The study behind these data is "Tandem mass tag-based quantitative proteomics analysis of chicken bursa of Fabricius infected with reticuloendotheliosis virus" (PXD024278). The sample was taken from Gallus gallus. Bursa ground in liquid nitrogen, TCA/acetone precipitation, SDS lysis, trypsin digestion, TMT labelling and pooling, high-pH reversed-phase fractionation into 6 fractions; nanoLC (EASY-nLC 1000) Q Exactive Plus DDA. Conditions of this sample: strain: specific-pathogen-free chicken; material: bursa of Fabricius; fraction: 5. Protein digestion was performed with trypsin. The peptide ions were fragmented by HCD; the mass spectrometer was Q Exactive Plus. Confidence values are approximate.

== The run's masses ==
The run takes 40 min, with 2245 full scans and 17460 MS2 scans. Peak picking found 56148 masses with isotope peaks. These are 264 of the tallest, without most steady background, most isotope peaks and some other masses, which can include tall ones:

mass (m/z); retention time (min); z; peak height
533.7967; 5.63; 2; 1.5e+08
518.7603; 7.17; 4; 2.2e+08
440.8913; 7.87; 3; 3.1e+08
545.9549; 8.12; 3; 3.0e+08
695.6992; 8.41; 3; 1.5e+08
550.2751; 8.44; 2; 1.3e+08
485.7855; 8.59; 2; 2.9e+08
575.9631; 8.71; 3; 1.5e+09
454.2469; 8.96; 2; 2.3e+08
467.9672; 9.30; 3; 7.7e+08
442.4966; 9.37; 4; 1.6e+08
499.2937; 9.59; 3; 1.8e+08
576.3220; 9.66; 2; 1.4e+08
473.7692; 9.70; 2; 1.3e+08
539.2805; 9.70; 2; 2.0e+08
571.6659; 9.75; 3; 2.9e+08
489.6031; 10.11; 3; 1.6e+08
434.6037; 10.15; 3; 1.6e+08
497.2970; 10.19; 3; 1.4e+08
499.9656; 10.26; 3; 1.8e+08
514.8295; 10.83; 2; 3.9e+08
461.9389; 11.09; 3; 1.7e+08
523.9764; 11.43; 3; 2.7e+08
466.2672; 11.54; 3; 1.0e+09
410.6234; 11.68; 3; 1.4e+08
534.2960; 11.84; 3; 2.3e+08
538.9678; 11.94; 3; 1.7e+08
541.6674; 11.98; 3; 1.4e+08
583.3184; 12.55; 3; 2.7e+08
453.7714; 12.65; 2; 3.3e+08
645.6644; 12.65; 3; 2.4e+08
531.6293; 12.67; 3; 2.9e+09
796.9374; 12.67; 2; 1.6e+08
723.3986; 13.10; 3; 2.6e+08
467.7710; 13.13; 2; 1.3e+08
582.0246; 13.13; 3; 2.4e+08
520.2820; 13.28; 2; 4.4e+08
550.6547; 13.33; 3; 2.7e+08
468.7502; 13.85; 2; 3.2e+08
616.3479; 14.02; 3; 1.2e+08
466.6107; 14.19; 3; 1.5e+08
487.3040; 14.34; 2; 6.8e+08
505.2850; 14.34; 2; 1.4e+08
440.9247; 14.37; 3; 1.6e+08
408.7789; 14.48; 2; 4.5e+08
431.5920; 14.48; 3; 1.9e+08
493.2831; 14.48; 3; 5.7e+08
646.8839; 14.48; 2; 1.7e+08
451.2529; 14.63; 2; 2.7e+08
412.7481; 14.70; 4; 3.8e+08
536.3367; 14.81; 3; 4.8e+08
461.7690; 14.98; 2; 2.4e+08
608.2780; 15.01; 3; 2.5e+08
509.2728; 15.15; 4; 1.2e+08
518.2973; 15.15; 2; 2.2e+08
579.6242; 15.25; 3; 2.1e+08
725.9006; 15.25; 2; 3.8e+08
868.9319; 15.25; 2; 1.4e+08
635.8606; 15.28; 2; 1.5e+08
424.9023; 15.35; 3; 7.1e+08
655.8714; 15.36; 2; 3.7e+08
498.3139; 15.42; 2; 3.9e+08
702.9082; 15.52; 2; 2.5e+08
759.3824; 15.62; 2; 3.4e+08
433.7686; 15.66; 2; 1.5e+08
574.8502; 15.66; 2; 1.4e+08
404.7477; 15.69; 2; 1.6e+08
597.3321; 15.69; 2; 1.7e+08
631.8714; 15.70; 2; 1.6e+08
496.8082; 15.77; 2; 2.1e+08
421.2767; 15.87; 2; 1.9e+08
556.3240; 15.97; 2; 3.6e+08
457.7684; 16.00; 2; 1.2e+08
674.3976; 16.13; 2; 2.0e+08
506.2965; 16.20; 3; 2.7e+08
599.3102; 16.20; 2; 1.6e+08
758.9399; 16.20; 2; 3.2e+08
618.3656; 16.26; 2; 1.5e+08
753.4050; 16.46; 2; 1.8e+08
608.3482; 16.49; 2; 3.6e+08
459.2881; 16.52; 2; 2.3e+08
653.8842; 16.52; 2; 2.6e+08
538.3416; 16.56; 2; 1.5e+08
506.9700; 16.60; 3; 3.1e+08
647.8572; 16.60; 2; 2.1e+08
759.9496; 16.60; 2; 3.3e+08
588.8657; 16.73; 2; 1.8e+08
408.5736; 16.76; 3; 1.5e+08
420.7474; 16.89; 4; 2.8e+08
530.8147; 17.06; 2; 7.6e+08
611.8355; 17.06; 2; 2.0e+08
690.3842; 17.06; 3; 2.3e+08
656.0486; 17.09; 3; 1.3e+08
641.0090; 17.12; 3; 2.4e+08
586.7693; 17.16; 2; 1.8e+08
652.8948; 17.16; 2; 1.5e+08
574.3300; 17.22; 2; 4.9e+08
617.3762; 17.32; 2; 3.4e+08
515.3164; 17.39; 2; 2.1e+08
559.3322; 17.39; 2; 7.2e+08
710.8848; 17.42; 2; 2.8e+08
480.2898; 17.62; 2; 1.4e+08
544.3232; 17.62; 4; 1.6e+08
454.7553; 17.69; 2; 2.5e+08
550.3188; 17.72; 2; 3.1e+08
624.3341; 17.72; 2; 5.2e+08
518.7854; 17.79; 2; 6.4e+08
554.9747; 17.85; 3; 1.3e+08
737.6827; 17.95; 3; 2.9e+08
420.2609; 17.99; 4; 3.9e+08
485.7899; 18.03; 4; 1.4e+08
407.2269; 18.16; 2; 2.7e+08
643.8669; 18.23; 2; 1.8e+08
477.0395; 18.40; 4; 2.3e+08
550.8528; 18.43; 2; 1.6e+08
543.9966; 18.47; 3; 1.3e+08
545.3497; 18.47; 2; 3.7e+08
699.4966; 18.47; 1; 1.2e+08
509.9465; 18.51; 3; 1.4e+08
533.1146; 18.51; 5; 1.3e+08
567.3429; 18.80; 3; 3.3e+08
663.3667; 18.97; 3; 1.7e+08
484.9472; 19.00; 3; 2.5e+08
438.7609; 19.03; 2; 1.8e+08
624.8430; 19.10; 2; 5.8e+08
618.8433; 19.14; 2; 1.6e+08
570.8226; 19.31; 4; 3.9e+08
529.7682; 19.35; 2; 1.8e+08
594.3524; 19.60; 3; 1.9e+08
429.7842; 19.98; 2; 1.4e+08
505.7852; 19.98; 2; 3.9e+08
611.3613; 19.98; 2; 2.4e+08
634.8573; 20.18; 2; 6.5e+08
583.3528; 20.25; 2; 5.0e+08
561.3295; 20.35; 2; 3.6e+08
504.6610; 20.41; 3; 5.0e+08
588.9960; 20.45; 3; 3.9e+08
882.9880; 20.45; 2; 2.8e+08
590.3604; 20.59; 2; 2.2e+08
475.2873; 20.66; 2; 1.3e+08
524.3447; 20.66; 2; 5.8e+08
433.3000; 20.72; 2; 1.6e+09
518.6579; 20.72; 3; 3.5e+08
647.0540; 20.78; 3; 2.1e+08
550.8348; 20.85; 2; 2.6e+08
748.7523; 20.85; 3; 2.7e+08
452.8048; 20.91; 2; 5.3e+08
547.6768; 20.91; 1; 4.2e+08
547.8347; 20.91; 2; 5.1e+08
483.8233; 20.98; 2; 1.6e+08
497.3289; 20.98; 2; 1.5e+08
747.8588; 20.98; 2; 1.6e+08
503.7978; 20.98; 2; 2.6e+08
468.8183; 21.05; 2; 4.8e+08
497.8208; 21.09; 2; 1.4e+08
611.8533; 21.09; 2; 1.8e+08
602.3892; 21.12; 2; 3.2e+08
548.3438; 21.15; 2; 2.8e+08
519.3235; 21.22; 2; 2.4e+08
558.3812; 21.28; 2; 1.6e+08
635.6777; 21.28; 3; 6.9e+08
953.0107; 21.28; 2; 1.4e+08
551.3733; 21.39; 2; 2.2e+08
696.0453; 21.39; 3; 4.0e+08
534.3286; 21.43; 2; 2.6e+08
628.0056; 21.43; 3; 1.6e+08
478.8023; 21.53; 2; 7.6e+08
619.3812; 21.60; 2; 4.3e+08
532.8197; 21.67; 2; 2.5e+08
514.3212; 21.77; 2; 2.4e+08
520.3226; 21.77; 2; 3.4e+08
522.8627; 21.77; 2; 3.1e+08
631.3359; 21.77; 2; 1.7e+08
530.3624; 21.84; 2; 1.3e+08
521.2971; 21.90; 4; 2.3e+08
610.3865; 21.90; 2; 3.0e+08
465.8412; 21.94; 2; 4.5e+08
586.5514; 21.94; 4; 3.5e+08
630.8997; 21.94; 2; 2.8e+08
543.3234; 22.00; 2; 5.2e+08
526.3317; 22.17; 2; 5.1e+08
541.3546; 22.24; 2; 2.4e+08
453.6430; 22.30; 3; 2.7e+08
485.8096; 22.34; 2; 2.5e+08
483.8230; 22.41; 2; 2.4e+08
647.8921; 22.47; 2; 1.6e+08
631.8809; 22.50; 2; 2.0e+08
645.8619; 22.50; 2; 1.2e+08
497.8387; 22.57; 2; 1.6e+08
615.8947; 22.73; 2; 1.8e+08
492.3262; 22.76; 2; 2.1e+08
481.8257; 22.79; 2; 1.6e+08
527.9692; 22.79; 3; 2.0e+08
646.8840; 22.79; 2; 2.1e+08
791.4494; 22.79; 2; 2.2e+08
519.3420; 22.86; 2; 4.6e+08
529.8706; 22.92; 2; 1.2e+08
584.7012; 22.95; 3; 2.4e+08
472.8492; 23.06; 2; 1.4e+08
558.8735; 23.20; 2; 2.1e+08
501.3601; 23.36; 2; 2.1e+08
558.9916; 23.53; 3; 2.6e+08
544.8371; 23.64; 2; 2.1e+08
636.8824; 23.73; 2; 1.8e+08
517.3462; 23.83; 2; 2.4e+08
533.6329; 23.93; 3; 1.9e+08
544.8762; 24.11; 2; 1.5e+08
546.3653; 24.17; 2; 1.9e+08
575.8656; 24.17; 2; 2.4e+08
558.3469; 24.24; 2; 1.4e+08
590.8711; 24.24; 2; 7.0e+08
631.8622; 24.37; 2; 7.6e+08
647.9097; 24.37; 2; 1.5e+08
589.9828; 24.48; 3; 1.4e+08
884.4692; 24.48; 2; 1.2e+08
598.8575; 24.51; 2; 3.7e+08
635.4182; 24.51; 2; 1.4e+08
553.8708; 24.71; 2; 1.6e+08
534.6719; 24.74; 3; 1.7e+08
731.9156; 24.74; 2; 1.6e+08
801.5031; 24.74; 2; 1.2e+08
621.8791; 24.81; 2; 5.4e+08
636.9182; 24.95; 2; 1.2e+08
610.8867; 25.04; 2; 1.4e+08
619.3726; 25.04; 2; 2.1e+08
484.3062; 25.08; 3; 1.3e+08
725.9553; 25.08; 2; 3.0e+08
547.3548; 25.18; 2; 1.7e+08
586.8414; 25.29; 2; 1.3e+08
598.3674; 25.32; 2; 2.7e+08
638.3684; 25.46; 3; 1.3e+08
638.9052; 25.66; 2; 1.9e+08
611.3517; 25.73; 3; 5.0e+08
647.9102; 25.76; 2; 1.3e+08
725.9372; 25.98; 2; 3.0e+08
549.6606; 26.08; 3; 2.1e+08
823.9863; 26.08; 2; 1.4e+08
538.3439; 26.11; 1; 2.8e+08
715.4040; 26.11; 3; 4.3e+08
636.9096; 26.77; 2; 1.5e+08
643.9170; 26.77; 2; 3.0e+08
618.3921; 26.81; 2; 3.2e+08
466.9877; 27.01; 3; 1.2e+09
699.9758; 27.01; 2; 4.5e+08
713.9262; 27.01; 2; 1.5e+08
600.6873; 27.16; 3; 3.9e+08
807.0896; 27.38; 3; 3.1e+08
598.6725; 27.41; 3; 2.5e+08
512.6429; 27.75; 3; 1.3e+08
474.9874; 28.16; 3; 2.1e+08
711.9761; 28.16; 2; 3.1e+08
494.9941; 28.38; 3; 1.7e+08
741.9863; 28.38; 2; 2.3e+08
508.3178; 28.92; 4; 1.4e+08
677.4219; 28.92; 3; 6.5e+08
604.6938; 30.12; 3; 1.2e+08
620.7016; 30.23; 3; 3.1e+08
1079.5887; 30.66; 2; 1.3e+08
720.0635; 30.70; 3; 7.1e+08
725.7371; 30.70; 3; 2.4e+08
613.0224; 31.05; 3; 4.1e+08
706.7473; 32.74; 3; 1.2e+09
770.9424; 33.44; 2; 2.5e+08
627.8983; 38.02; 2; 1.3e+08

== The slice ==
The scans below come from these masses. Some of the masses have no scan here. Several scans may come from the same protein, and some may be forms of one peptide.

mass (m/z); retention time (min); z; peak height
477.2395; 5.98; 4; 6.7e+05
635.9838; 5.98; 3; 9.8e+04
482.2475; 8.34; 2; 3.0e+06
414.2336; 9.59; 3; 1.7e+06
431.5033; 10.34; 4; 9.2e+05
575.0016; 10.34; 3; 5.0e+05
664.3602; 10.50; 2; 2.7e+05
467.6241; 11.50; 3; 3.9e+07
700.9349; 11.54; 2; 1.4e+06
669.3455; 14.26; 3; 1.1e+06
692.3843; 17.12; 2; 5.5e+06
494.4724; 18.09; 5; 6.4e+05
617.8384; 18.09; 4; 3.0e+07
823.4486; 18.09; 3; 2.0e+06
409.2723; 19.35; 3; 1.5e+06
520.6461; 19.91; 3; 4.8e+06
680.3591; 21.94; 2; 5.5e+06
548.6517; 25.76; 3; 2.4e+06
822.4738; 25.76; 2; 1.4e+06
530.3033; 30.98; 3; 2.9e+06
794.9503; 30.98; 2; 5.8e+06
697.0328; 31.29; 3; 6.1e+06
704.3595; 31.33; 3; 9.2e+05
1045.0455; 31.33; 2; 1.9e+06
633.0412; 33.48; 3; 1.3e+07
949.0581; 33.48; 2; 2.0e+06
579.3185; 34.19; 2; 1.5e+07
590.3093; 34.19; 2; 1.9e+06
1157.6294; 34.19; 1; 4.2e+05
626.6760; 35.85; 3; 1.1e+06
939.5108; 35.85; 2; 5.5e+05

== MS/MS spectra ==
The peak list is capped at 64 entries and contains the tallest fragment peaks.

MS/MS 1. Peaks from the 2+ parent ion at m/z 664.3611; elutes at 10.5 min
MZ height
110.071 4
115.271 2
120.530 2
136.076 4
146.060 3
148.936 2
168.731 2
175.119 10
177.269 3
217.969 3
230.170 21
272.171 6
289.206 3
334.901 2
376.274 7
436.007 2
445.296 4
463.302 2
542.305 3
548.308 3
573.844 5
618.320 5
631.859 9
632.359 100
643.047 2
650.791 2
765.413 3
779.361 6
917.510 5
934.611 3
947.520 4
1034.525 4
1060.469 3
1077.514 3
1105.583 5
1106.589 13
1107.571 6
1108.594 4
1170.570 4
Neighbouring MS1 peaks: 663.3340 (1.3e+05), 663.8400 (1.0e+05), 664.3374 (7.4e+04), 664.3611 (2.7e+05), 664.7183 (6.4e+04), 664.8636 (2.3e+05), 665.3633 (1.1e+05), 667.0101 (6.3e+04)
Rank 1: no peptide assigned

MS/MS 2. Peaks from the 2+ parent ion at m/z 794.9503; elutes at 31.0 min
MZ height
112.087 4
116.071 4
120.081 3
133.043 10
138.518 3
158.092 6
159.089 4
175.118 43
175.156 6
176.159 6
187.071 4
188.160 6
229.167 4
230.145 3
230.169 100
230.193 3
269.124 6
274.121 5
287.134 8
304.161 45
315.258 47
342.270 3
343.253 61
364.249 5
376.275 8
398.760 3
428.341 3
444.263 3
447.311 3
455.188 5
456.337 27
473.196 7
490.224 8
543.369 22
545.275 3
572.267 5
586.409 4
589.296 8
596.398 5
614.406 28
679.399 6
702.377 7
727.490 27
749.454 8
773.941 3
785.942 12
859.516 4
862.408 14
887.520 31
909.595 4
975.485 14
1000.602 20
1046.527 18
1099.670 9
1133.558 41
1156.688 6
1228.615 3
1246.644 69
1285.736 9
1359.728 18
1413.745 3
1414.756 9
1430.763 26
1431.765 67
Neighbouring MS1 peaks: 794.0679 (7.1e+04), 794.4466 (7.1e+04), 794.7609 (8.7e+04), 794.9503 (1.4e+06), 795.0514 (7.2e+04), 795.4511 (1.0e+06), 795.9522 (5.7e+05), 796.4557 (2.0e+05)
Rank 1: (tmt)-ILSAIC(cam)IVGEER, probability 99%
From: Diaphanous related formin 2 (DIAPH2, A0A8V0Z4F8)
What each peak is: 112.087 (immonium R-NH3) | 133.043 (immonium C(cam)) | 158.092 (y1-NH3) | 175.118 (y1) | 187.071 (internal GE) | 230.169 (cleaved tag) | 274.121 (internal IC(cam)) | 287.134 (y2-NH3) | 304.161 (y2) | 315.258 (a1) | 343.253 (b1) | 428.341 (a2) | 456.337 (b2) | 473.196 (y4-NH3) | 490.224 (y4) | 543.369 (b3) | 572.267 (y5-NH3) | 586.409 (a4) | 589.296 (y5) | 596.398 (b4-H2O) | 614.406 (b4) | 702.377 (y6) | 727.490 (b5) | 785.942 (precursor-H2O++) | 862.408 (y7) | 887.520 (b6) | 975.485 (y8) | 1000.602 (b7) | 1046.527 (y9) | 1099.670 (b8) | 1133.558 (y10) | 1156.688 (b9) | 1246.644 (y11) | 1285.736 (b10)

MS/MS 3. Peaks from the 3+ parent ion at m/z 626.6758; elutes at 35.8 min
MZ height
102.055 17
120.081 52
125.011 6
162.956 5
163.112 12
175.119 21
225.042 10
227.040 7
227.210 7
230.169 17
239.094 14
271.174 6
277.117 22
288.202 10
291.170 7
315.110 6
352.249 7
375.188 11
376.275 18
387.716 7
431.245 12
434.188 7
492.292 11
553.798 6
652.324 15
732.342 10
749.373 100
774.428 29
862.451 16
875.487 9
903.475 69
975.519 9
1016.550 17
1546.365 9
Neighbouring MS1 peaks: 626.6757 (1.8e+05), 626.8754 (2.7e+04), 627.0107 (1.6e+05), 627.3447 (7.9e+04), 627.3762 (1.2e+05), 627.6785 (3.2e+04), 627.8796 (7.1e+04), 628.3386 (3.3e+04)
Rank 1: (tmt)-NSPVFELLPC(cam)GFLR, probability 99%
From: Aladin WD repeat nucleoporin (AAAS, A0A8V1A1E1)
What each peak is: 102.055 (immonium E) | 120.081 (immonium F) | 175.119 (y1) | 230.169 (cleaved tag) | 271.174 (y2-NH3) | 277.117 (internal FE) | 288.202 (y2) | 315.110 (internal PC(cam)G) | 375.188 (y6++) | 431.245 (b2) | 492.292 (y4) | 652.324 (y5) | 732.342 (y6-NH3) | 749.373 (y6) | 774.428 (b5) | 862.451 (y7) | 903.475 (b6) | 1016.550 (b7)

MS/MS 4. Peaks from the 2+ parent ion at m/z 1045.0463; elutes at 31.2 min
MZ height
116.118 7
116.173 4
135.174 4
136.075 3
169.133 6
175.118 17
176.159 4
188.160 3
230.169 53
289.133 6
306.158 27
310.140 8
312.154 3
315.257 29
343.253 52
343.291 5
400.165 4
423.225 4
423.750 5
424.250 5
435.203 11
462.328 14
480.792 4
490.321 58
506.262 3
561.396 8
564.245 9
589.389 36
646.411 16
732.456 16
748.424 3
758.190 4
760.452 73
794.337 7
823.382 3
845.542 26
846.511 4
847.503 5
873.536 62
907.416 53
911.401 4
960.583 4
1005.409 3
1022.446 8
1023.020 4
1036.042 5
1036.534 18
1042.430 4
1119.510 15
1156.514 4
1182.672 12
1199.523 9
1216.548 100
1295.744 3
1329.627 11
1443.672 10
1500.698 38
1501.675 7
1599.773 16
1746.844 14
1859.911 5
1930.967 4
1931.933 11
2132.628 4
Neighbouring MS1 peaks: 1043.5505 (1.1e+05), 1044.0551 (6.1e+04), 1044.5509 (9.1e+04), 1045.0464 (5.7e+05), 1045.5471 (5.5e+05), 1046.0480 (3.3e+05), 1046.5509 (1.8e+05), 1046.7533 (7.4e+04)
Rank 1: (tmt)-LFVGNLPPDITEEEMR, probability 99%
From: Non-POU domain-containing octamer-binding protein (NONO, A0A8V0YZ19)
What each peak is: 175.118 (y1) | 230.169 (cleaved tag) | 289.133 (y2-NH3) | 306.158 (y2) | 310.140 (internal PPD) | 315.257 (a1) | 343.253 (b1) | 423.225 (internal LPPD) | 435.203 (y3) | 462.328 (a2) | 490.321 (b2) | 561.396 (a3) | 564.245 (y4) | 589.389 (b3) | 646.411 (b4) | 732.456 (a5) | 760.452 (b5) | 794.337 (y6) | 845.542 (a6) | 873.536 (b6) | 907.416 (y7) | 1005.409 (y8-NH3) | 1022.446 (y8) | 1036.042 (precursor-H2O++) | 1036.534 (precursor-NH3++) | 1119.510 (y9) | 1182.672 (b9) | 1199.523 (y10-NH3) | 1216.548 (y10) | 1295.744 (b10) | 1329.627 (y11) | 1443.672 (y12) | 1500.698 (y13) | 1599.773 (y14) | 1746.844 (y15)

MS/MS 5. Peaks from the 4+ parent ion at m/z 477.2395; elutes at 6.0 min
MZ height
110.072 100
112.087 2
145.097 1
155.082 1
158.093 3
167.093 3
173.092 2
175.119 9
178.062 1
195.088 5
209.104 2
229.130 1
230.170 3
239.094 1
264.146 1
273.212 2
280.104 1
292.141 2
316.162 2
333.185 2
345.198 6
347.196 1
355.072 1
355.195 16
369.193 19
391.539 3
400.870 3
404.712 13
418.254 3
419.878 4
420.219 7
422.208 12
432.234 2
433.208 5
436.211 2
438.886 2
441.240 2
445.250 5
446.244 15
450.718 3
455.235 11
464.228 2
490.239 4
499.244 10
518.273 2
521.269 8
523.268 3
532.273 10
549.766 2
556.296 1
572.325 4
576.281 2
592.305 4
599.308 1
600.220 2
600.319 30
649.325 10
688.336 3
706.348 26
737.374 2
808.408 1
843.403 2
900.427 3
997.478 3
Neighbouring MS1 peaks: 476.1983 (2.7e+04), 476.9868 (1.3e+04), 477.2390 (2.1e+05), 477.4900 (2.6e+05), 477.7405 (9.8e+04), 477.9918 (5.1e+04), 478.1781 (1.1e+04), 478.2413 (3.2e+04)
Rank 1: (tmt)-DTPGHATPGHGGATSSAR, probability 99%
From: Splicing factor 3B subunit 1 (SF3B1, E1C2C3)
What each peak is: 110.072 (immonium H) | 112.087 (immonium R-NH3) | 145.097 (internal AT-CO) | 155.082 (internal PG) | 158.093 (y1-NH3) | 167.093 (internal GH-CO) | 173.092 (internal AT) | 175.119 (y1) | 195.088 (internal GH) | 209.104 (internal HA) | 229.130 (y2-NH3) | 230.170 (cleaved tag) | 292.141 (internal PGH) | 316.162 (y3-NH3) | 333.185 (y3) | 345.198 (b1) | 369.193 (b5++) | 400.870 (b10+++) | 404.712 (b6++) | 418.254 (a2) | 419.878 (b11+++) | 420.219 (y4) | 422.208 (y9++) | 436.211 (y14+++) | 438.886 (b12+++) | 446.244 (b2) | 450.718 (y10++) | 455.235 (b7++) | 464.228 (internal PGHAT) | 490.239 (y11-H2O++) | 499.244 (y11++) | 521.269 (y5) | 523.268 (b9-H2O++) | 532.273 (b9++) | 549.766 (y12++) | 572.325 (a4) | 576.281 (y13-H2O++) | 592.305 (y6) | 600.319 (b4) | 649.325 (y7) | 688.336 (y8-H2O) | 706.348 (y8) | 737.374 (b5) | 808.408 (b6) | 843.403 (y9) | 900.427 (y10) | 997.478 (y11)

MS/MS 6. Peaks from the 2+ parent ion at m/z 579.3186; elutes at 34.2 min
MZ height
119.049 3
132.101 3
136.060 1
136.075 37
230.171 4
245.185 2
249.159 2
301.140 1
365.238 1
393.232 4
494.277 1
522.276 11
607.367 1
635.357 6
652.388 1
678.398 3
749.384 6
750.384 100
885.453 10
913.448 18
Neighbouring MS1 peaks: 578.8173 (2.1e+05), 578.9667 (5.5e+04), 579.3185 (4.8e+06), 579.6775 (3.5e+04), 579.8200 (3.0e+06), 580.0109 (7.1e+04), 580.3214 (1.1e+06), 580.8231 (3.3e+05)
Rank 1: (tmt)-YELDYIL, probability 99%
From: Splicing factor 3B subunit 1 (SF3B1, E1C2C3)
What each peak is: 132.101 (y1) | 136.075 (immonium Y) | 230.171 (cleaved tag) | 245.185 (y2) | 365.238 (a1) | 393.232 (b1) | 494.277 (a2) | 522.276 (b2) | 607.367 (a3) | 635.357 (b3) | 750.384 (b4) | 885.453 (a5) | 913.448 (b5)

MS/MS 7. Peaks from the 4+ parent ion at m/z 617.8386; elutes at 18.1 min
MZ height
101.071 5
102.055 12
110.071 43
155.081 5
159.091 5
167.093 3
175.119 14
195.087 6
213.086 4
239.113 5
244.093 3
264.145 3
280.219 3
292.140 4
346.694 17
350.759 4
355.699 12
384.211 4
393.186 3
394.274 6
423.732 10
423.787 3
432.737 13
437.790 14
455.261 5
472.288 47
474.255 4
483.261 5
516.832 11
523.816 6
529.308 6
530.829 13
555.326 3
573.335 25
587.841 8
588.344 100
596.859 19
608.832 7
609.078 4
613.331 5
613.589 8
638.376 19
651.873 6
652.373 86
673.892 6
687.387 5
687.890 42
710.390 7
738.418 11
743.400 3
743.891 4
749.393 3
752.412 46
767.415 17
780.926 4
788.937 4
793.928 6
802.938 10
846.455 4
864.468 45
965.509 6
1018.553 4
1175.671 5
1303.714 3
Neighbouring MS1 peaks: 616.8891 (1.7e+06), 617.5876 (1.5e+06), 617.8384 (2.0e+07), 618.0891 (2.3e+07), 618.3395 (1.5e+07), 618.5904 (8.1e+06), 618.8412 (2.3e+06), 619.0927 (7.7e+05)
Rank 1: (tmt)-K(tmt)LSSWDQAETPGHTPSLR, probability 99%
From: Splicing factor 3B subunit 1 (SF3B1, E1C2C3)
What each peak is: 101.071 (immonium Q) | 102.055 (immonium E) | 110.071 (immonium H) | 155.081 (internal PG) | 159.091 (immonium W) | 167.093 (internal GH-CO) | 175.119 (y1) | 195.087 (internal GH) | 239.113 (internal HT) | 244.093 (internal DQ) | 292.140 (internal PGH) | 346.694 (y6-H2O++) | 350.759 (b2++) | 355.699 (y6++) | 384.211 (y7++) | 393.186 (internal TPGH) | 394.274 (b3++) | 423.732 (y8-H2O++) | 432.737 (y8++) | 437.790 (b4++) | 455.261 (y4-NH3) | 472.288 (y4) | 474.255 (y9-H2O++) | 483.261 (y9++) | 530.829 (b5++) | 555.326 (y5-H2O) | 573.335 (y5) | 588.344 (b6++) | 613.331 (precursor-H2O++++) | 652.373 (b7++) | 687.890 (b8++) | 710.390 (y6) | 743.400 (b9-H2O++) | 752.412 (b9++) | 767.415 (y7) | 793.928 (b10-H2O++) | 802.938 (b10++) | 846.455 (y8-H2O) | 864.468 (y8) | 965.509 (y9) | 1175.671 (b6)

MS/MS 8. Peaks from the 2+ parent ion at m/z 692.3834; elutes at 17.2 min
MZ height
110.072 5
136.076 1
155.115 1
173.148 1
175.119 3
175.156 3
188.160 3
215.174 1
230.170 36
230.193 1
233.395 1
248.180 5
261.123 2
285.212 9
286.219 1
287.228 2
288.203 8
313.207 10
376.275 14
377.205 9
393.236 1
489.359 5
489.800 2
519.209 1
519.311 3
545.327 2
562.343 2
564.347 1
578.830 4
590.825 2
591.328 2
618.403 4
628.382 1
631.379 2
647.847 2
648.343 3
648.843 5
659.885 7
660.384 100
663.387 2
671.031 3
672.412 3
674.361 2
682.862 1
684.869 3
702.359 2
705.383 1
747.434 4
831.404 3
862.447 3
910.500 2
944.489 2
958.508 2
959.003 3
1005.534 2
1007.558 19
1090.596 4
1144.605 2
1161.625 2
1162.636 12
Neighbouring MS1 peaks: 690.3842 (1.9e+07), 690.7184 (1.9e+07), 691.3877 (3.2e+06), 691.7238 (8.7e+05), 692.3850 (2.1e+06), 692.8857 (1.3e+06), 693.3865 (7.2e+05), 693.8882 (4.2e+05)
Rank 1: (tmt)-M(ox)PYEEIK(tmt), probability 99%
From: Diaphanous related formin 2 (DIAPH2, A0A8V0Z4F8)
What each peak is: 136.076 (immonium Y) | 230.170 (cleaved tag) | 376.275 (y1) | 377.205 (b1) | 489.359 (y2) | 618.403 (y3) | 660.384 (precursor-CH4SO++) | 702.359 (b4-CH4SO) | 747.434 (y4) | 831.404 (b5-CH4SO) | 910.500 (y5) | 944.489 (b6-CH4SO) | 1007.558 (y6)

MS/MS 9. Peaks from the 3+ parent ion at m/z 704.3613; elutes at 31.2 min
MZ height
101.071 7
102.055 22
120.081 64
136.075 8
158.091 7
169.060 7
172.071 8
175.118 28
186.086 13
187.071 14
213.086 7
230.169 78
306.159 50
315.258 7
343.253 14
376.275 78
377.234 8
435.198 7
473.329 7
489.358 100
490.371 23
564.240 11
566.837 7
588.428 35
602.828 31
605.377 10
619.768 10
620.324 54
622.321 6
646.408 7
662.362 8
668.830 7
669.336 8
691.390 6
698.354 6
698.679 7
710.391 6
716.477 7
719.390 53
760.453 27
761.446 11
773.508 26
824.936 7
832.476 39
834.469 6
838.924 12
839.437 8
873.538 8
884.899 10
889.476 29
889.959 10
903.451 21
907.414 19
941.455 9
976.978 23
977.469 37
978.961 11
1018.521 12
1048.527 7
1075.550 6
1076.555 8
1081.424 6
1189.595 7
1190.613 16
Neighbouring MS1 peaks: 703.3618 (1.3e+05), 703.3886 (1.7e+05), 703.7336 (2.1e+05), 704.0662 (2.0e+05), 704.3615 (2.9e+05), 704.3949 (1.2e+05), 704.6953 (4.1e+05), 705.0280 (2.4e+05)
Compared with scan 4, the neutral mass is about 21.98 Da heavier. Shared peaks include that scan's b4, b5, b6, y1, y2, y3, y4 and y7.
Rank 1: (tmt)-LFVGNLPPDITEEEMR with a sodium ion in place of a proton (+21.982 Da) (unlocalised), probability 90%
From: Non-POU domain-containing octamer-binding protein (NONO, A0A8V0YZ19)
What each peak is: 102.055 (immonium E) | 120.081 (immonium F) | 158.091 (y1-NH3) | 175.118 (y1) | 230.169 (cleaved tag) | 306.159 (y2) | 315.258 (a1) | 343.253 (b1) | 435.198 (y3) | 564.240 (y4) | 619.768 (y10++) | 646.408 (b4) | 698.354 (precursor-H2O+++) | 698.679 (precursor-NH3+++) | 760.453 (b5) | 873.538 (b6) | 884.899 (y15++) | 907.414 (y7)

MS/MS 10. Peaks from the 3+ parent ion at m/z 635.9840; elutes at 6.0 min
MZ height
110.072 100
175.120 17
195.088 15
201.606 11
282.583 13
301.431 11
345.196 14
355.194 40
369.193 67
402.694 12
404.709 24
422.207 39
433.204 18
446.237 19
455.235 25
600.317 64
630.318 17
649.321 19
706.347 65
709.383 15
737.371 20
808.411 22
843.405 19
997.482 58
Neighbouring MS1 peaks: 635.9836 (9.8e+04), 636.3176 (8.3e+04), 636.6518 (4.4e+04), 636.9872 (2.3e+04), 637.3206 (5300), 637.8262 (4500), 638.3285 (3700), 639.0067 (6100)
Same neutral mass as scan 5, at another charge and at about the same time. Recurring here: that scan's b6++, b7++, y1, y7, y8, y9, y9++ and y11.
Rank 1: (tmt)-DTPGHATPGHGGATSSAR, probability 99%
From: Splicing factor 3B subunit 1 (SF3B1, E1C2C3)
What each peak is: 110.072 (immonium H) | 175.120 (y1) | 195.088 (internal GH) | 201.606 (y4-H2O++) | 345.196 (b1) | 369.193 (b5++) | 404.709 (b6++) | 422.207 (y9++) | 446.237 (b2) | 455.235 (b7++) | 600.317 (b4) | 649.321 (y7) | 706.347 (y8) | 709.383 (a5) | 737.371 (b5) | 808.411 (b6) | 843.405 (y9) | 997.482 (y11)

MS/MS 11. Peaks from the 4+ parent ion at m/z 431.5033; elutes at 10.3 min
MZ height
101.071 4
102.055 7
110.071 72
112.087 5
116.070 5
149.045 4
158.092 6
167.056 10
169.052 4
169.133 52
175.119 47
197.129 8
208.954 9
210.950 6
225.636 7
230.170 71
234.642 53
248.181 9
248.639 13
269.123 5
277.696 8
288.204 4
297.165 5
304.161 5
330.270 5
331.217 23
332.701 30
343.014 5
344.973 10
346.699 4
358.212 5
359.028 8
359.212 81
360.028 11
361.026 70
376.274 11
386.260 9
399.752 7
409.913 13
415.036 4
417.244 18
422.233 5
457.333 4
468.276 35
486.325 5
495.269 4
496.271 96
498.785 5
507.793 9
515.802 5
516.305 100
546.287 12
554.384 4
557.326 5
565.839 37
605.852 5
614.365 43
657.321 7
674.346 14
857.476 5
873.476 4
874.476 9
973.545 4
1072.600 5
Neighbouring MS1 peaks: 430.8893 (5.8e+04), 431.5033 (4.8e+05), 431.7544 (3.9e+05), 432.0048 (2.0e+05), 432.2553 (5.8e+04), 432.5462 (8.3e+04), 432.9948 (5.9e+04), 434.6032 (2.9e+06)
Rank 1: (tmt)-EHPVK(tmt)QELER, probability 99%
From: Nuclear nucleic acid-binding protein C1D (C1D, Q5ZHS3)
What each peak is: 101.071 (immonium Q) | 102.055 (immonium E) | 110.071 (immonium H) | 112.087 (immonium R-NH3) | 158.092 (y1-NH3) | 169.133 (internal PV-CO) | 175.119 (y1) | 197.129 (internal PV) | 230.170 (cleaved tag) | 248.639 (b2++) | 297.165 (b3++) | 304.161 (y2) | 331.217 (a1) | 346.699 (b4++) | 359.212 (b1) | 409.913 (y8+++) | 417.244 (y3) | 457.333 (internal VK(tmt)) | 468.276 (a2) | 486.325 (internal K(tmt)Q) | 496.271 (b2) | 507.793 (y6-NH3++) | 516.305 (y6++) | 546.287 (y4) | 554.384 (internal PVK(tmt)) | 557.326 (y7-NH3++) | 565.839 (y7++) | 605.852 (y8-NH3++) | 614.365 (y8++) | 657.321 (y5-NH3) | 674.346 (y5)

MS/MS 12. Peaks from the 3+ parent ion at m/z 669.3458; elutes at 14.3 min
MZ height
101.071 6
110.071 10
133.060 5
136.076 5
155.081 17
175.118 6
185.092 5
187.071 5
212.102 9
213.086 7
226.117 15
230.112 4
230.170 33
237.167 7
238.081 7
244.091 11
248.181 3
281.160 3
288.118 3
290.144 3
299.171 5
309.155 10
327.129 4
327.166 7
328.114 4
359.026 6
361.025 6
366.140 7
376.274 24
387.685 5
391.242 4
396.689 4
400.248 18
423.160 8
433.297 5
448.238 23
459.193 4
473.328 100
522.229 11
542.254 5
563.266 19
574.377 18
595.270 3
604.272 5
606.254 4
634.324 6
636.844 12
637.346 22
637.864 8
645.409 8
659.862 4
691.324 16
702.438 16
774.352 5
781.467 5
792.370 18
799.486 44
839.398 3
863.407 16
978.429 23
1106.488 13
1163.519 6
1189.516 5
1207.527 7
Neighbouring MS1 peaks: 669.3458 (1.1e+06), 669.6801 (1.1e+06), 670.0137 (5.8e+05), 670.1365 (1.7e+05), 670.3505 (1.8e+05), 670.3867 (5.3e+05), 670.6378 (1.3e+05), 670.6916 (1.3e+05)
Rank 1: (tmt)-W(diox)DQTADQTPGATPK(tmt), probability 90%
From: Splicing factor 3B subunit 1 (SF3B1, E1C2C3)
What each peak is: 101.071 (immonium Q) | 155.081 (internal PG) | 187.071 (internal AD) | 212.102 (internal QT-H2O) | 226.117 (internal PGA) | 230.112 (internal QT) | 230.170 (cleaved tag) | 237.167 (y2++) | 244.091 (internal DQ) | 288.118 (internal TAD) | 309.155 (internal QTP-H2O) | 327.166 (internal QTP) | 376.274 (y1) | 391.242 (y6-H2O++) | 400.248 (y6++) | 448.238 (b1) | 473.328 (y2) | 563.266 (b2) | 574.377 (y3) | 645.409 (y4) | 691.324 (b3) | 702.438 (y5) | 774.352 (b4-H2O) | 781.467 (y6-H2O) | 792.370 (b4) | 799.486 (y6) | 863.407 (b5) | 978.429 (b6) | 1106.488 (b7) | 1207.527 (b8)

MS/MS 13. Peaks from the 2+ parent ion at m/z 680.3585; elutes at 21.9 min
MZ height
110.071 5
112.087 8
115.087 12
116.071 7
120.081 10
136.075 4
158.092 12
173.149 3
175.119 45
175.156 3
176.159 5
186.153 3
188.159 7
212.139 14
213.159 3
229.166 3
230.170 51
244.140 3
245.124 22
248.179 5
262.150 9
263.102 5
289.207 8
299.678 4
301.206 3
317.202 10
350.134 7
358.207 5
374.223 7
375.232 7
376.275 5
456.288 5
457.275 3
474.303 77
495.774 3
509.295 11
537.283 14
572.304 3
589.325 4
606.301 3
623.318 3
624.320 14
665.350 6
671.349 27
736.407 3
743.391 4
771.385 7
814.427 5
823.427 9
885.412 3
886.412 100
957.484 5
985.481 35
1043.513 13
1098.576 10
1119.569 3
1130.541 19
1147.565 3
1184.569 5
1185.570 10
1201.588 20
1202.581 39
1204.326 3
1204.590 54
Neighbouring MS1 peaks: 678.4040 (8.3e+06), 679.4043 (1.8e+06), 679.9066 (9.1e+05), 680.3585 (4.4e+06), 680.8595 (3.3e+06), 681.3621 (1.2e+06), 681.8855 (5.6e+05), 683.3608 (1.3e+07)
Rank 1: (tmt)-SGYSFDVISR, probability 99%
From: Fibulin-1 (FBLN1, O73775)
What each peak is: 112.087 (immonium R-NH3) | 120.081 (immonium F) | 136.075 (immonium Y) | 158.092 (y1-NH3) | 175.119 (y1) | 213.159 (internal VI) | 230.170 (cleaved tag) | 244.140 (y2-H2O) | 245.124 (y2-NH3) | 262.150 (y2) | 263.102 (internal FD) | 289.207 (a1) | 317.202 (b1) | 350.134 (internal SFD) | 358.207 (y3-NH3) | 374.223 (b2) | 375.232 (y3) | 456.288 (y4-H2O) | 457.275 (y4-NH3) | 474.303 (y4) | 509.295 (a3) | 537.283 (b3) | 572.304 (y5-NH3) | 589.325 (y5) | 606.301 (b4-H2O) | 624.320 (b4) | 671.349 (precursor-H2O++) | 743.391 (a5) | 771.385 (b5) | 823.427 (y7) | 886.412 (b6) | 957.484 (a7) | 985.481 (b7) | 1043.513 (y9) | 1098.576 (b8)

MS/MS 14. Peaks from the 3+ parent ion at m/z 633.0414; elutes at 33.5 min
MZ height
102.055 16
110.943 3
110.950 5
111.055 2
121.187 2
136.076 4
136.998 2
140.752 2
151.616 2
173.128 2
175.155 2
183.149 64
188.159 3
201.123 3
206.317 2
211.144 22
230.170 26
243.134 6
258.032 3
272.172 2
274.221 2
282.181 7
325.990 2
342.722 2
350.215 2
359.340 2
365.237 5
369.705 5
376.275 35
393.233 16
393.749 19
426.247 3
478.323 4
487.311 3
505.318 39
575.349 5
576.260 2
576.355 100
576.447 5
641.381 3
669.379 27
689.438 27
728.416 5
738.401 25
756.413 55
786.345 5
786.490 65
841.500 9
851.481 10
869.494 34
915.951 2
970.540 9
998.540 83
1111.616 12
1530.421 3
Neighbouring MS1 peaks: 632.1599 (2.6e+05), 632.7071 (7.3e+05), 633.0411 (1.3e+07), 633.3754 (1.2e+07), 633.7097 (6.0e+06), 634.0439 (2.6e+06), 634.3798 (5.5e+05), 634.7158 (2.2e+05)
Rank 1: (tmt)-YLYSLELPIAEK(tmt), probability 99%
From: Monofunctional C1-tetrahydrofolate synthase, mitochondrial (MTHFD1L, A0A8V0XSP4)
What each peak is: 102.055 (immonium E) | 136.076 (immonium Y) | 173.128 (internal SL-CO) | 183.149 (internal LP-CO) | 201.123 (internal SL) | 211.144 (internal LP) | 230.170 (cleaved tag) | 243.134 (internal LE) | 282.181 (internal PIA) | 365.237 (a1) | 376.275 (y1) | 393.233 (b1) | 393.749 (y5++) | 478.323 (a2) | 487.311 (y2-H2O) | 505.318 (y2) | 576.355 (y3) | 641.381 (a3) | 669.379 (b3) | 689.438 (y4) | 728.416 (a4) | 738.401 (b4-H2O) | 756.413 (b4) | 786.490 (y5) | 841.500 (a5) | 851.481 (b5-H2O) | 869.494 (b5) | 970.540 (a6) | 998.540 (b6) | 1111.616 (b7)

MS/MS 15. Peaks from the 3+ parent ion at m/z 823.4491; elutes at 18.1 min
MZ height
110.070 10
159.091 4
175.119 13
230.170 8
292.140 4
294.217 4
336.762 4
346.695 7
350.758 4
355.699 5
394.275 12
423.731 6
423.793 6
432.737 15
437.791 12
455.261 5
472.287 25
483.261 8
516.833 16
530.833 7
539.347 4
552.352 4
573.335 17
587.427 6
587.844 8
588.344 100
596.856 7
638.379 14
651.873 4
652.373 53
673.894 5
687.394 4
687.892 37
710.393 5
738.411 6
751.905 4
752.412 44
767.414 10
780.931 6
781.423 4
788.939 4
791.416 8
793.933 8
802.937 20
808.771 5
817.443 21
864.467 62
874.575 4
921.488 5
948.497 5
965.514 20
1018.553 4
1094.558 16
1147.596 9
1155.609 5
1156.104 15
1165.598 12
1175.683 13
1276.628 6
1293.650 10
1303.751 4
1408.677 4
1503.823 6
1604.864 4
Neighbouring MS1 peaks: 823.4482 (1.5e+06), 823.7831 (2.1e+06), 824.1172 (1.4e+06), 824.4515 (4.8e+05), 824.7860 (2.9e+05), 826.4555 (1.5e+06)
The same neutral mass as scan 7, in a different charge state and at about the same time. Shared peaks include that scan's y5, y6, y6++, y7, y8, y8++, y9 and y9++.
Rank 1: (tmt)-K(tmt)LSSWDQAETPGHTPSLR, probability 99%
From: Splicing factor 3B subunit 1 (SF3B1, E1C2C3)
What each peak is: 110.070 (immonium H) | 159.091 (immonium W) | 175.119 (y1) | 230.170 (cleaved tag) | 292.140 (internal PGH) | 294.217 (b1++) | 346.695 (y6-H2O++) | 350.758 (b2++) | 355.699 (y6++) | 394.275 (b3++) | 423.731 (y8-H2O++) | 432.737 (y8++) | 437.791 (b4++) | 455.261 (y4-NH3) | 472.287 (y4) | 483.261 (y9++) | 530.833 (b5++) | 573.335 (y5) | 587.427 (b1) | 588.344 (b6++) | 652.373 (b7++) | 687.892 (b8++) | 710.393 (y6) | 752.412 (b9++) | 767.414 (y7) | 793.933 (b10-H2O++) | 802.937 (b10++) | 817.443 (precursor-H2O+++) | 864.467 (y8) | 874.575 (b4) | 948.497 (b13++) | 965.514 (y9) | 1094.558 (y10) | 1165.598 (y11) | 1175.683 (b6) | 1276.628 (y12-NH3) | 1293.650 (y12) | 1303.751 (b7) | 1408.677 (y13) | 1503.823 (b9) | 1604.864 (b10)

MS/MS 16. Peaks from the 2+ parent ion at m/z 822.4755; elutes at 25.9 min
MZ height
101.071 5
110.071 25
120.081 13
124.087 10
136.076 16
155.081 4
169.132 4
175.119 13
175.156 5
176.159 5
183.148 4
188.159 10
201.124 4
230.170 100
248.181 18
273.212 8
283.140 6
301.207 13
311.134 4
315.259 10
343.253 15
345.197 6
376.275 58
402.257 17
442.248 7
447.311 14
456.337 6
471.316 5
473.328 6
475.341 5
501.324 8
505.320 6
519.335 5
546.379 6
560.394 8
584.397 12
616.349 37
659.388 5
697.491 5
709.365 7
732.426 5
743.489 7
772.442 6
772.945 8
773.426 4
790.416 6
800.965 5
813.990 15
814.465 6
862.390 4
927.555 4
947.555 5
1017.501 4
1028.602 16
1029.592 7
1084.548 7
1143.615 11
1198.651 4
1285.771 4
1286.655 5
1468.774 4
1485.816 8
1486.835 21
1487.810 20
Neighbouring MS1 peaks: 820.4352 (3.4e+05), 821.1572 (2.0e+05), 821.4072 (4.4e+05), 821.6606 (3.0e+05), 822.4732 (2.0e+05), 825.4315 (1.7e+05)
Rank 1: (tmt)-ATVN(deam)TFGYIAK(tmt), probability 99%
From: Splicing factor 3B subunit 1 (SF3B1, E1C2C3)
What each peak is: 120.081 (immonium F) | 136.076 (immonium Y) | 230.170 (cleaved tag) | 273.212 (a1) | 301.207 (b1) | 376.275 (y1) | 402.257 (b2) | 447.311 (y2) | 473.328 (a3) | 501.324 (b3) | 560.394 (y3) | 616.349 (b4) | 927.555 (y6) | 1028.602 (y7) | 1084.548 (b8) | 1143.615 (y8)

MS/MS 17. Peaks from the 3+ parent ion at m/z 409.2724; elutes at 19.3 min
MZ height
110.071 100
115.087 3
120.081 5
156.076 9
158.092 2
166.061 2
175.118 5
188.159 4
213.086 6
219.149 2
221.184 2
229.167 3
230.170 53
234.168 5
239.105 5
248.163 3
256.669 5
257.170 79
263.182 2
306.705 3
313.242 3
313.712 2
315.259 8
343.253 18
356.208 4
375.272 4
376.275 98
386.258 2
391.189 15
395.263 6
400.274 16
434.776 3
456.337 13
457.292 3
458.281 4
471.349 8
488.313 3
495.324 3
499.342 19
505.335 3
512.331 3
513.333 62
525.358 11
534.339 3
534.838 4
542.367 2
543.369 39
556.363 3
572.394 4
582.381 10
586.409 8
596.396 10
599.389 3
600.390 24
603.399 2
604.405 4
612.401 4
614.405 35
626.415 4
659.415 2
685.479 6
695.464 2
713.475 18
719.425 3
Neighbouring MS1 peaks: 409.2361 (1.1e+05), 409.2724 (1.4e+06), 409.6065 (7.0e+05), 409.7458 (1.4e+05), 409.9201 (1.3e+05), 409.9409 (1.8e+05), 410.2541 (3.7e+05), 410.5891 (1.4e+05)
Rank 1: (tmt)-LGVTLHK(tmt), probability 65% or (tmt)-ILSAVHK(tmt), probability 15%
The evidence is split between these peptides.
From: Transmembrane protein 87B (TMEM87B, A0A8V0Z9L2), if the peptide is right
What each peak is, assuming the first: 110.071 (immonium H) | 230.170 (cleaved tag) | 257.170 (y2++) | 313.712 (y3++) | 315.259 (a1) | 343.253 (b1) | 376.275 (y1) | 400.274 (b2) | 471.349 (a3) | 495.324 (y2-H2O) | 499.342 (b3) | 513.333 (y2) | 572.394 (a4) | 582.381 (b4-H2O) | 600.390 (b4) | 626.415 (y3) | 685.479 (a5) | 695.464 (b5-H2O) | 713.475 (b5)

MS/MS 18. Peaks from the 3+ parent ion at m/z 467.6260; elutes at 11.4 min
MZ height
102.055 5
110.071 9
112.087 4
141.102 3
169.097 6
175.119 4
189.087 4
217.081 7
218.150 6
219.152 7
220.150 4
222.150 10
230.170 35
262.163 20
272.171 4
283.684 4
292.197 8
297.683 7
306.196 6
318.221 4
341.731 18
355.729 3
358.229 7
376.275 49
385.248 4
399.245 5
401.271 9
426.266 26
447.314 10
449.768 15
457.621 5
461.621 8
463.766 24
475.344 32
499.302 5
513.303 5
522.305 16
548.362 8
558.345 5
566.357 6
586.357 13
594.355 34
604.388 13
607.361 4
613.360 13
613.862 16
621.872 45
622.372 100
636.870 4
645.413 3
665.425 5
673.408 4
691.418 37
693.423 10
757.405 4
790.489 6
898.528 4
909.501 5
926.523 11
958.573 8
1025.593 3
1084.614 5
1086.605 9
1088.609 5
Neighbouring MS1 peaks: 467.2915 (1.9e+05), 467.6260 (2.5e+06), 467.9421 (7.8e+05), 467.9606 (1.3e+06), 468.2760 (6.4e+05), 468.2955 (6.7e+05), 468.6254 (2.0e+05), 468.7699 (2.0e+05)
Rank 1: (tmt)-GRPAVSEVK(tmt), probability 99%
From: Lens epithelium-derived growth factor (PSIP1, Q5XXA9)
What each peak is: 102.055 (immonium E) | 112.087 (immonium R-NH3) | 141.102 (internal PA-CO) | 169.097 (internal PA) | 189.087 (internal SE-CO) | 217.081 (internal SE) | 222.150 (b2++) | 230.170 (cleaved tag) | 262.163 (b3-NH3++) | 297.683 (b4-NH3++) | 306.196 (b4++) | 355.729 (b5++) | 376.275 (y1) | 399.245 (b6++) | 426.266 (b2-NH3) | 461.621 (precursor-H2O+++) | 463.766 (b7++) | 475.344 (y2) | 513.303 (b8++) | 594.355 (b4-NH3) | 604.388 (y3) | 673.408 (y4-H2O) | 691.418 (y4) | 693.423 (b5-NH3) | 790.489 (y5) | 898.528 (a7) | 909.501 (b7-NH3) | 926.523 (b7) | 958.573 (y7) | 1025.593 (b8)

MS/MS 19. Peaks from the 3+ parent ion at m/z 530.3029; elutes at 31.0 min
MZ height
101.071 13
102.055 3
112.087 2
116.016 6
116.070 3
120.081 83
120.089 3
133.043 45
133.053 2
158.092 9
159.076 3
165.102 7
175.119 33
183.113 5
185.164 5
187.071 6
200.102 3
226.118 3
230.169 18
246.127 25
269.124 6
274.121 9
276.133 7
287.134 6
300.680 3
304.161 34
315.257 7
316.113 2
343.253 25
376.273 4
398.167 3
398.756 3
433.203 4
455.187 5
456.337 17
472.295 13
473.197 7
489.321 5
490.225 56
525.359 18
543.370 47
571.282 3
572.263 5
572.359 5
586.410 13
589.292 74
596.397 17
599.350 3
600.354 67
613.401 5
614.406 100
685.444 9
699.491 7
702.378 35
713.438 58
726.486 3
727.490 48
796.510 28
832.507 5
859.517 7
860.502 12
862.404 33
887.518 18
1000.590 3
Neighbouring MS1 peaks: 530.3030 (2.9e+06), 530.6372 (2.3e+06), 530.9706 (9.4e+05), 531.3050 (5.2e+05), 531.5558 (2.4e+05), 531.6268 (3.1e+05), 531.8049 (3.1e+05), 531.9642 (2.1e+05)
The same neutral mass as scan 2, in a different charge state and at about the same time. Recurring here: that scan's b5, b6, y1, y2, y4, y5, y6 and y7.
Rank 1: (tmt)-ILSAIC(cam)IVGEER, probability 99%
From: Diaphanous related formin 2 (DIAPH2, A0A8V0Z4F8)
What each peak is: 102.055 (immonium E) | 112.087 (immonium R-NH3) | 133.043 (immonium C(cam)) | 158.092 (y1-NH3) | 159.076 (internal SA) | 175.119 (y1) | 187.071 (internal GE) | 230.169 (cleaved tag) | 246.127 (internal IC(cam)-CO) | 274.121 (internal IC(cam)) | 287.134 (y2-NH3) | 304.161 (y2) | 315.257 (a1) | 316.113 (internal GEE) | 343.253 (b1) | 433.203 (y3) | 456.337 (b2) | 473.197 (y4-NH3) | 490.225 (y4) | 525.359 (b3-H2O) | 543.370 (b3) | 571.282 (y5-H2O) | 572.263 (y5-NH3) | 586.410 (a4) | 589.292 (y5) | 596.397 (b4-H2O) | 614.406 (b4) | 699.491 (a5) | 702.378 (y6) | 727.490 (b5) | 862.404 (y7) | 887.518 (b6)

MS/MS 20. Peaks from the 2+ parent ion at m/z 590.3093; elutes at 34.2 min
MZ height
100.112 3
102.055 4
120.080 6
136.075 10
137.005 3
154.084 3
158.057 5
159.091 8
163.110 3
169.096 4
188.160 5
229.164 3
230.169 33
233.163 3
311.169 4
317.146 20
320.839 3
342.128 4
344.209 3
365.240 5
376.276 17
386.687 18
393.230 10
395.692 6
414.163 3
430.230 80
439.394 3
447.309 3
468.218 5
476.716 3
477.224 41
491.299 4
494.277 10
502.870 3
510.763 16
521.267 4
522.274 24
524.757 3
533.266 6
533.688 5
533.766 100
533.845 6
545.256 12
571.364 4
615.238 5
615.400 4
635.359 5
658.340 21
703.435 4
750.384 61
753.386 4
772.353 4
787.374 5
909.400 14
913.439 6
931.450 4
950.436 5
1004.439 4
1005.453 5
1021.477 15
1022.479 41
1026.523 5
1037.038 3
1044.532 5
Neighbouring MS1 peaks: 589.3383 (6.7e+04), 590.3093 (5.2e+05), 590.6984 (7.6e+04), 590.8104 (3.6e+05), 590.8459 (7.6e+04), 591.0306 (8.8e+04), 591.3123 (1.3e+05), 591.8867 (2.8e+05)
Rank 1: no confident match

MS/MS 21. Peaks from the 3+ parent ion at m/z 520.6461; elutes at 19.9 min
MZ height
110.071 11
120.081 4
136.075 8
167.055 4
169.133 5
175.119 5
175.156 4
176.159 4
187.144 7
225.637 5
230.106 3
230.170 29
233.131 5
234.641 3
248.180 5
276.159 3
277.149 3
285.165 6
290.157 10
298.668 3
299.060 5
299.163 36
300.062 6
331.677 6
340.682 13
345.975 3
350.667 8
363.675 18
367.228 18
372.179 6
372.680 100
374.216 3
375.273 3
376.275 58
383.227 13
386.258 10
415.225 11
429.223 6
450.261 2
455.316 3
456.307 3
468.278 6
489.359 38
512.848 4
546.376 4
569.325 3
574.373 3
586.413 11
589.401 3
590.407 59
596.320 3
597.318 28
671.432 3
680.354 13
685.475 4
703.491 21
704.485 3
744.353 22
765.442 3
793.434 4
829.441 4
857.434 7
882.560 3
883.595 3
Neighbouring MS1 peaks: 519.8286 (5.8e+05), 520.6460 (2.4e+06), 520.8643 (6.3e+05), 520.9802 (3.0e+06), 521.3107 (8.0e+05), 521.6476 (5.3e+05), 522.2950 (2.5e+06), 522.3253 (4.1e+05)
Rank 1: (tmt)-HTEM(ox)ILTLK(tmt), probability 99%
From: Lens epithelium-derived growth factor (PSIP1, Q5XXA9)
What each peak is: 110.071 (immonium H) | 225.637 (b2-H2O++) | 230.170 (cleaved tag) | 234.641 (b2++) | 290.157 (b3-H2O++) | 299.163 (b3++) | 363.675 (b4-H2O++) | 367.228 (b1) | 372.680 (b4++) | 376.275 (y1) | 429.223 (b5++) | 450.261 (b2-H2O) | 468.278 (b2) | 489.359 (y2) | 569.325 (a3) | 590.407 (y3) | 597.318 (b3) | 680.354 (b4-CH4SO) | 685.475 (y4-H2O) | 703.491 (y4) | 744.353 (b4) | 793.434 (b5-CH4SO) | 829.441 (a5) | 857.434 (b5)

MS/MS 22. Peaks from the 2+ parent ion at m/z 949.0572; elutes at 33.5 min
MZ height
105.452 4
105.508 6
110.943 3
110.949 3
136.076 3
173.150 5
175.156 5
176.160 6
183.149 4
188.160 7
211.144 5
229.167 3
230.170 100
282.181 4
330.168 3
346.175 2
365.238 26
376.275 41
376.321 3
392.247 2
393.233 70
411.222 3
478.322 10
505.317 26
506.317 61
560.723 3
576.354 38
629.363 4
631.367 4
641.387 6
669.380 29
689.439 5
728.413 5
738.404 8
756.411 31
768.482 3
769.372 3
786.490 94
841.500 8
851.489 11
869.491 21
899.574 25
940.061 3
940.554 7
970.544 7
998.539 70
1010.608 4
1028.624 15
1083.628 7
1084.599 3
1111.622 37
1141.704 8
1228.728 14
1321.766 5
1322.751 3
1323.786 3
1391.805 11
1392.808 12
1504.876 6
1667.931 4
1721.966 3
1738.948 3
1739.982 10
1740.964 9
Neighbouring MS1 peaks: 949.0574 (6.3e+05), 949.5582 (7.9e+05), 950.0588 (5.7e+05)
Same neutral mass as scan 14, in a different charge state and at about the same time. The peaks in common include scan 14's b5, b6, b7, y1, y2, y3, y4 and y5.
Rank 1: (tmt)-YLYSLELPIAEK(tmt), probability 99%
From: Monofunctional C1-tetrahydrofolate synthase, mitochondrial (MTHFD1L, A0A8V0XSP4)
What each peak is: 136.076 (immonium Y) | 183.149 (internal LP-CO) | 211.144 (internal LP) | 230.170 (cleaved tag) | 282.181 (internal PIA) | 330.168 (internal SLE) | 365.238 (a1) | 376.275 (y1) | 393.233 (b1) | 411.222 (internal PIAE) | 478.322 (a2) | 505.317 (y2) | 506.317 (b2) | 576.354 (y3) | 641.387 (a3) | 669.380 (b3) | 689.439 (y4) | 728.413 (a4) | 738.404 (b4-H2O) | 756.411 (b4) | 768.482 (y5-H2O) | 786.490 (y5) | 841.500 (a5) | 851.489 (b5-H2O) | 869.491 (b5) | 899.574 (y6) | 970.544 (a6) | 998.539 (b6) | 1010.608 (y7-H2O) | 1028.624 (y7) | 1083.628 (a7) | 1111.622 (b7) | 1141.704 (y8) | 1228.728 (y9) | 1321.766 (b9) | 1391.805 (y10) | 1392.808 (y10 13C) | 1504.876 (y11)

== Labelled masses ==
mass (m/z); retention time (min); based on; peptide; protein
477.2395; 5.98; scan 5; (tmt)-DTPGHATPGHGGATSSAR; SF3B1
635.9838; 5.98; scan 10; (tmt)-DTPGHATPGHGGATSSAR; SF3B1
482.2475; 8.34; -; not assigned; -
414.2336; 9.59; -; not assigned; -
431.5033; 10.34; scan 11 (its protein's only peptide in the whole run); (tmt)-EHPVK(tmt)QELER; C1D (rests on one peptide)
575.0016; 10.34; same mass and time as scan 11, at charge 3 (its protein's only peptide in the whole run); (tmt)-EHPVK(tmt)QELER; C1D (rests on one peptide)
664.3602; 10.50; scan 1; not assigned; -
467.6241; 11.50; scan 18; (tmt)-GRPAVSEVK(tmt); PSIP1
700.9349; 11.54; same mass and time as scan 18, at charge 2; (tmt)-GRPAVSEVK(tmt); PSIP1
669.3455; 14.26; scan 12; (tmt)-W(diox)DQTADQTPGATPK(tmt); SF3B1
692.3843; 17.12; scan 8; (tmt)-M(ox)PYEEIK(tmt); DIAPH2
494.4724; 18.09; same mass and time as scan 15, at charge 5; (tmt)-K(tmt)LSSWDQAETPGHTPSLR; SF3B1
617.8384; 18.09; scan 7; (tmt)-K(tmt)LSSWDQAETPGHTPSLR; SF3B1
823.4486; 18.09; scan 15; (tmt)-K(tmt)LSSWDQAETPGHTPSLR; SF3B1
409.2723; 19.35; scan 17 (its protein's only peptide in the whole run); (tmt)-LGVTLHK(tmt) (uncertain); TMEM87B, if the peptide is right (rests on one peptide)
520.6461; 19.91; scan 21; (tmt)-HTEM(ox)ILTLK(tmt); PSIP1
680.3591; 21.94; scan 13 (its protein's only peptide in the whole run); (tmt)-SGYSFDVISR; FBLN1 (rests on one peptide)
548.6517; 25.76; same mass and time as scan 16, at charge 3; (tmt)-ATVN(deam)TFGYIAK(tmt); SF3B1
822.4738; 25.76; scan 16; (tmt)-ATVN(deam)TFGYIAK(tmt); SF3B1
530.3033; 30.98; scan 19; (tmt)-ILSAIC(cam)IVGEER; DIAPH2
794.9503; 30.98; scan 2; (tmt)-ILSAIC(cam)IVGEER; DIAPH2
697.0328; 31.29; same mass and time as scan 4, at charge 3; (tmt)-LFVGNLPPDITEEEMR; NONO
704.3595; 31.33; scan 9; (tmt)-LFVGNLPPDITEEEMR plus a sodium ion in place of a proton (+21.982 Da), site not determined; NONO
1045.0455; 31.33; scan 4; (tmt)-LFVGNLPPDITEEEMR; NONO
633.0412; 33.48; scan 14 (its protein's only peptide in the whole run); (tmt)-YLYSLELPIAEK(tmt); MTHFD1L (rests on one peptide)
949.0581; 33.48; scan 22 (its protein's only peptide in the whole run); (tmt)-YLYSLELPIAEK(tmt); MTHFD1L (rests on one peptide)
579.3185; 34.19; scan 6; (tmt)-YELDYIL; SF3B1
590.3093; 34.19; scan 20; not assigned; -
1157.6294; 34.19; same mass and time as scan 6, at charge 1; (tmt)-YELDYIL; SF3B1
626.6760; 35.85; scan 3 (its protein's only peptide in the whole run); (tmt)-NSPVFELLPC(cam)GFLR; AAAS (rests on one peptide)
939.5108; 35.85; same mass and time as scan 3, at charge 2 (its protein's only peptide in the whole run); (tmt)-NSPVFELLPC(cam)GFLR; AAAS (rests on one peptide)

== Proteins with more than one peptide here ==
- Scans 2, 8 and 19: 2 peptides of Diaphanous related formin 2 (DIAPH2, A0A8V0Z4F8). These scans cover residues 274-285 and 890-896 of its 1264 residues.
- Scans 5, 6, 7, 10, 12, 15 and 16: 5 peptides of Splicing factor 3B subunit 1 (SF3B1, E1C2C3). These scans cover residues 198-229, 269-286, 1073-1083 and 1295-1301 of its 1301 residues.
- Scans 18 and 21: 2 peptides of Lens epithelium-derived growth factor (PSIP1, Q5XXA9). These scans cover residues 229-237 and 440-448 of its 579 residues.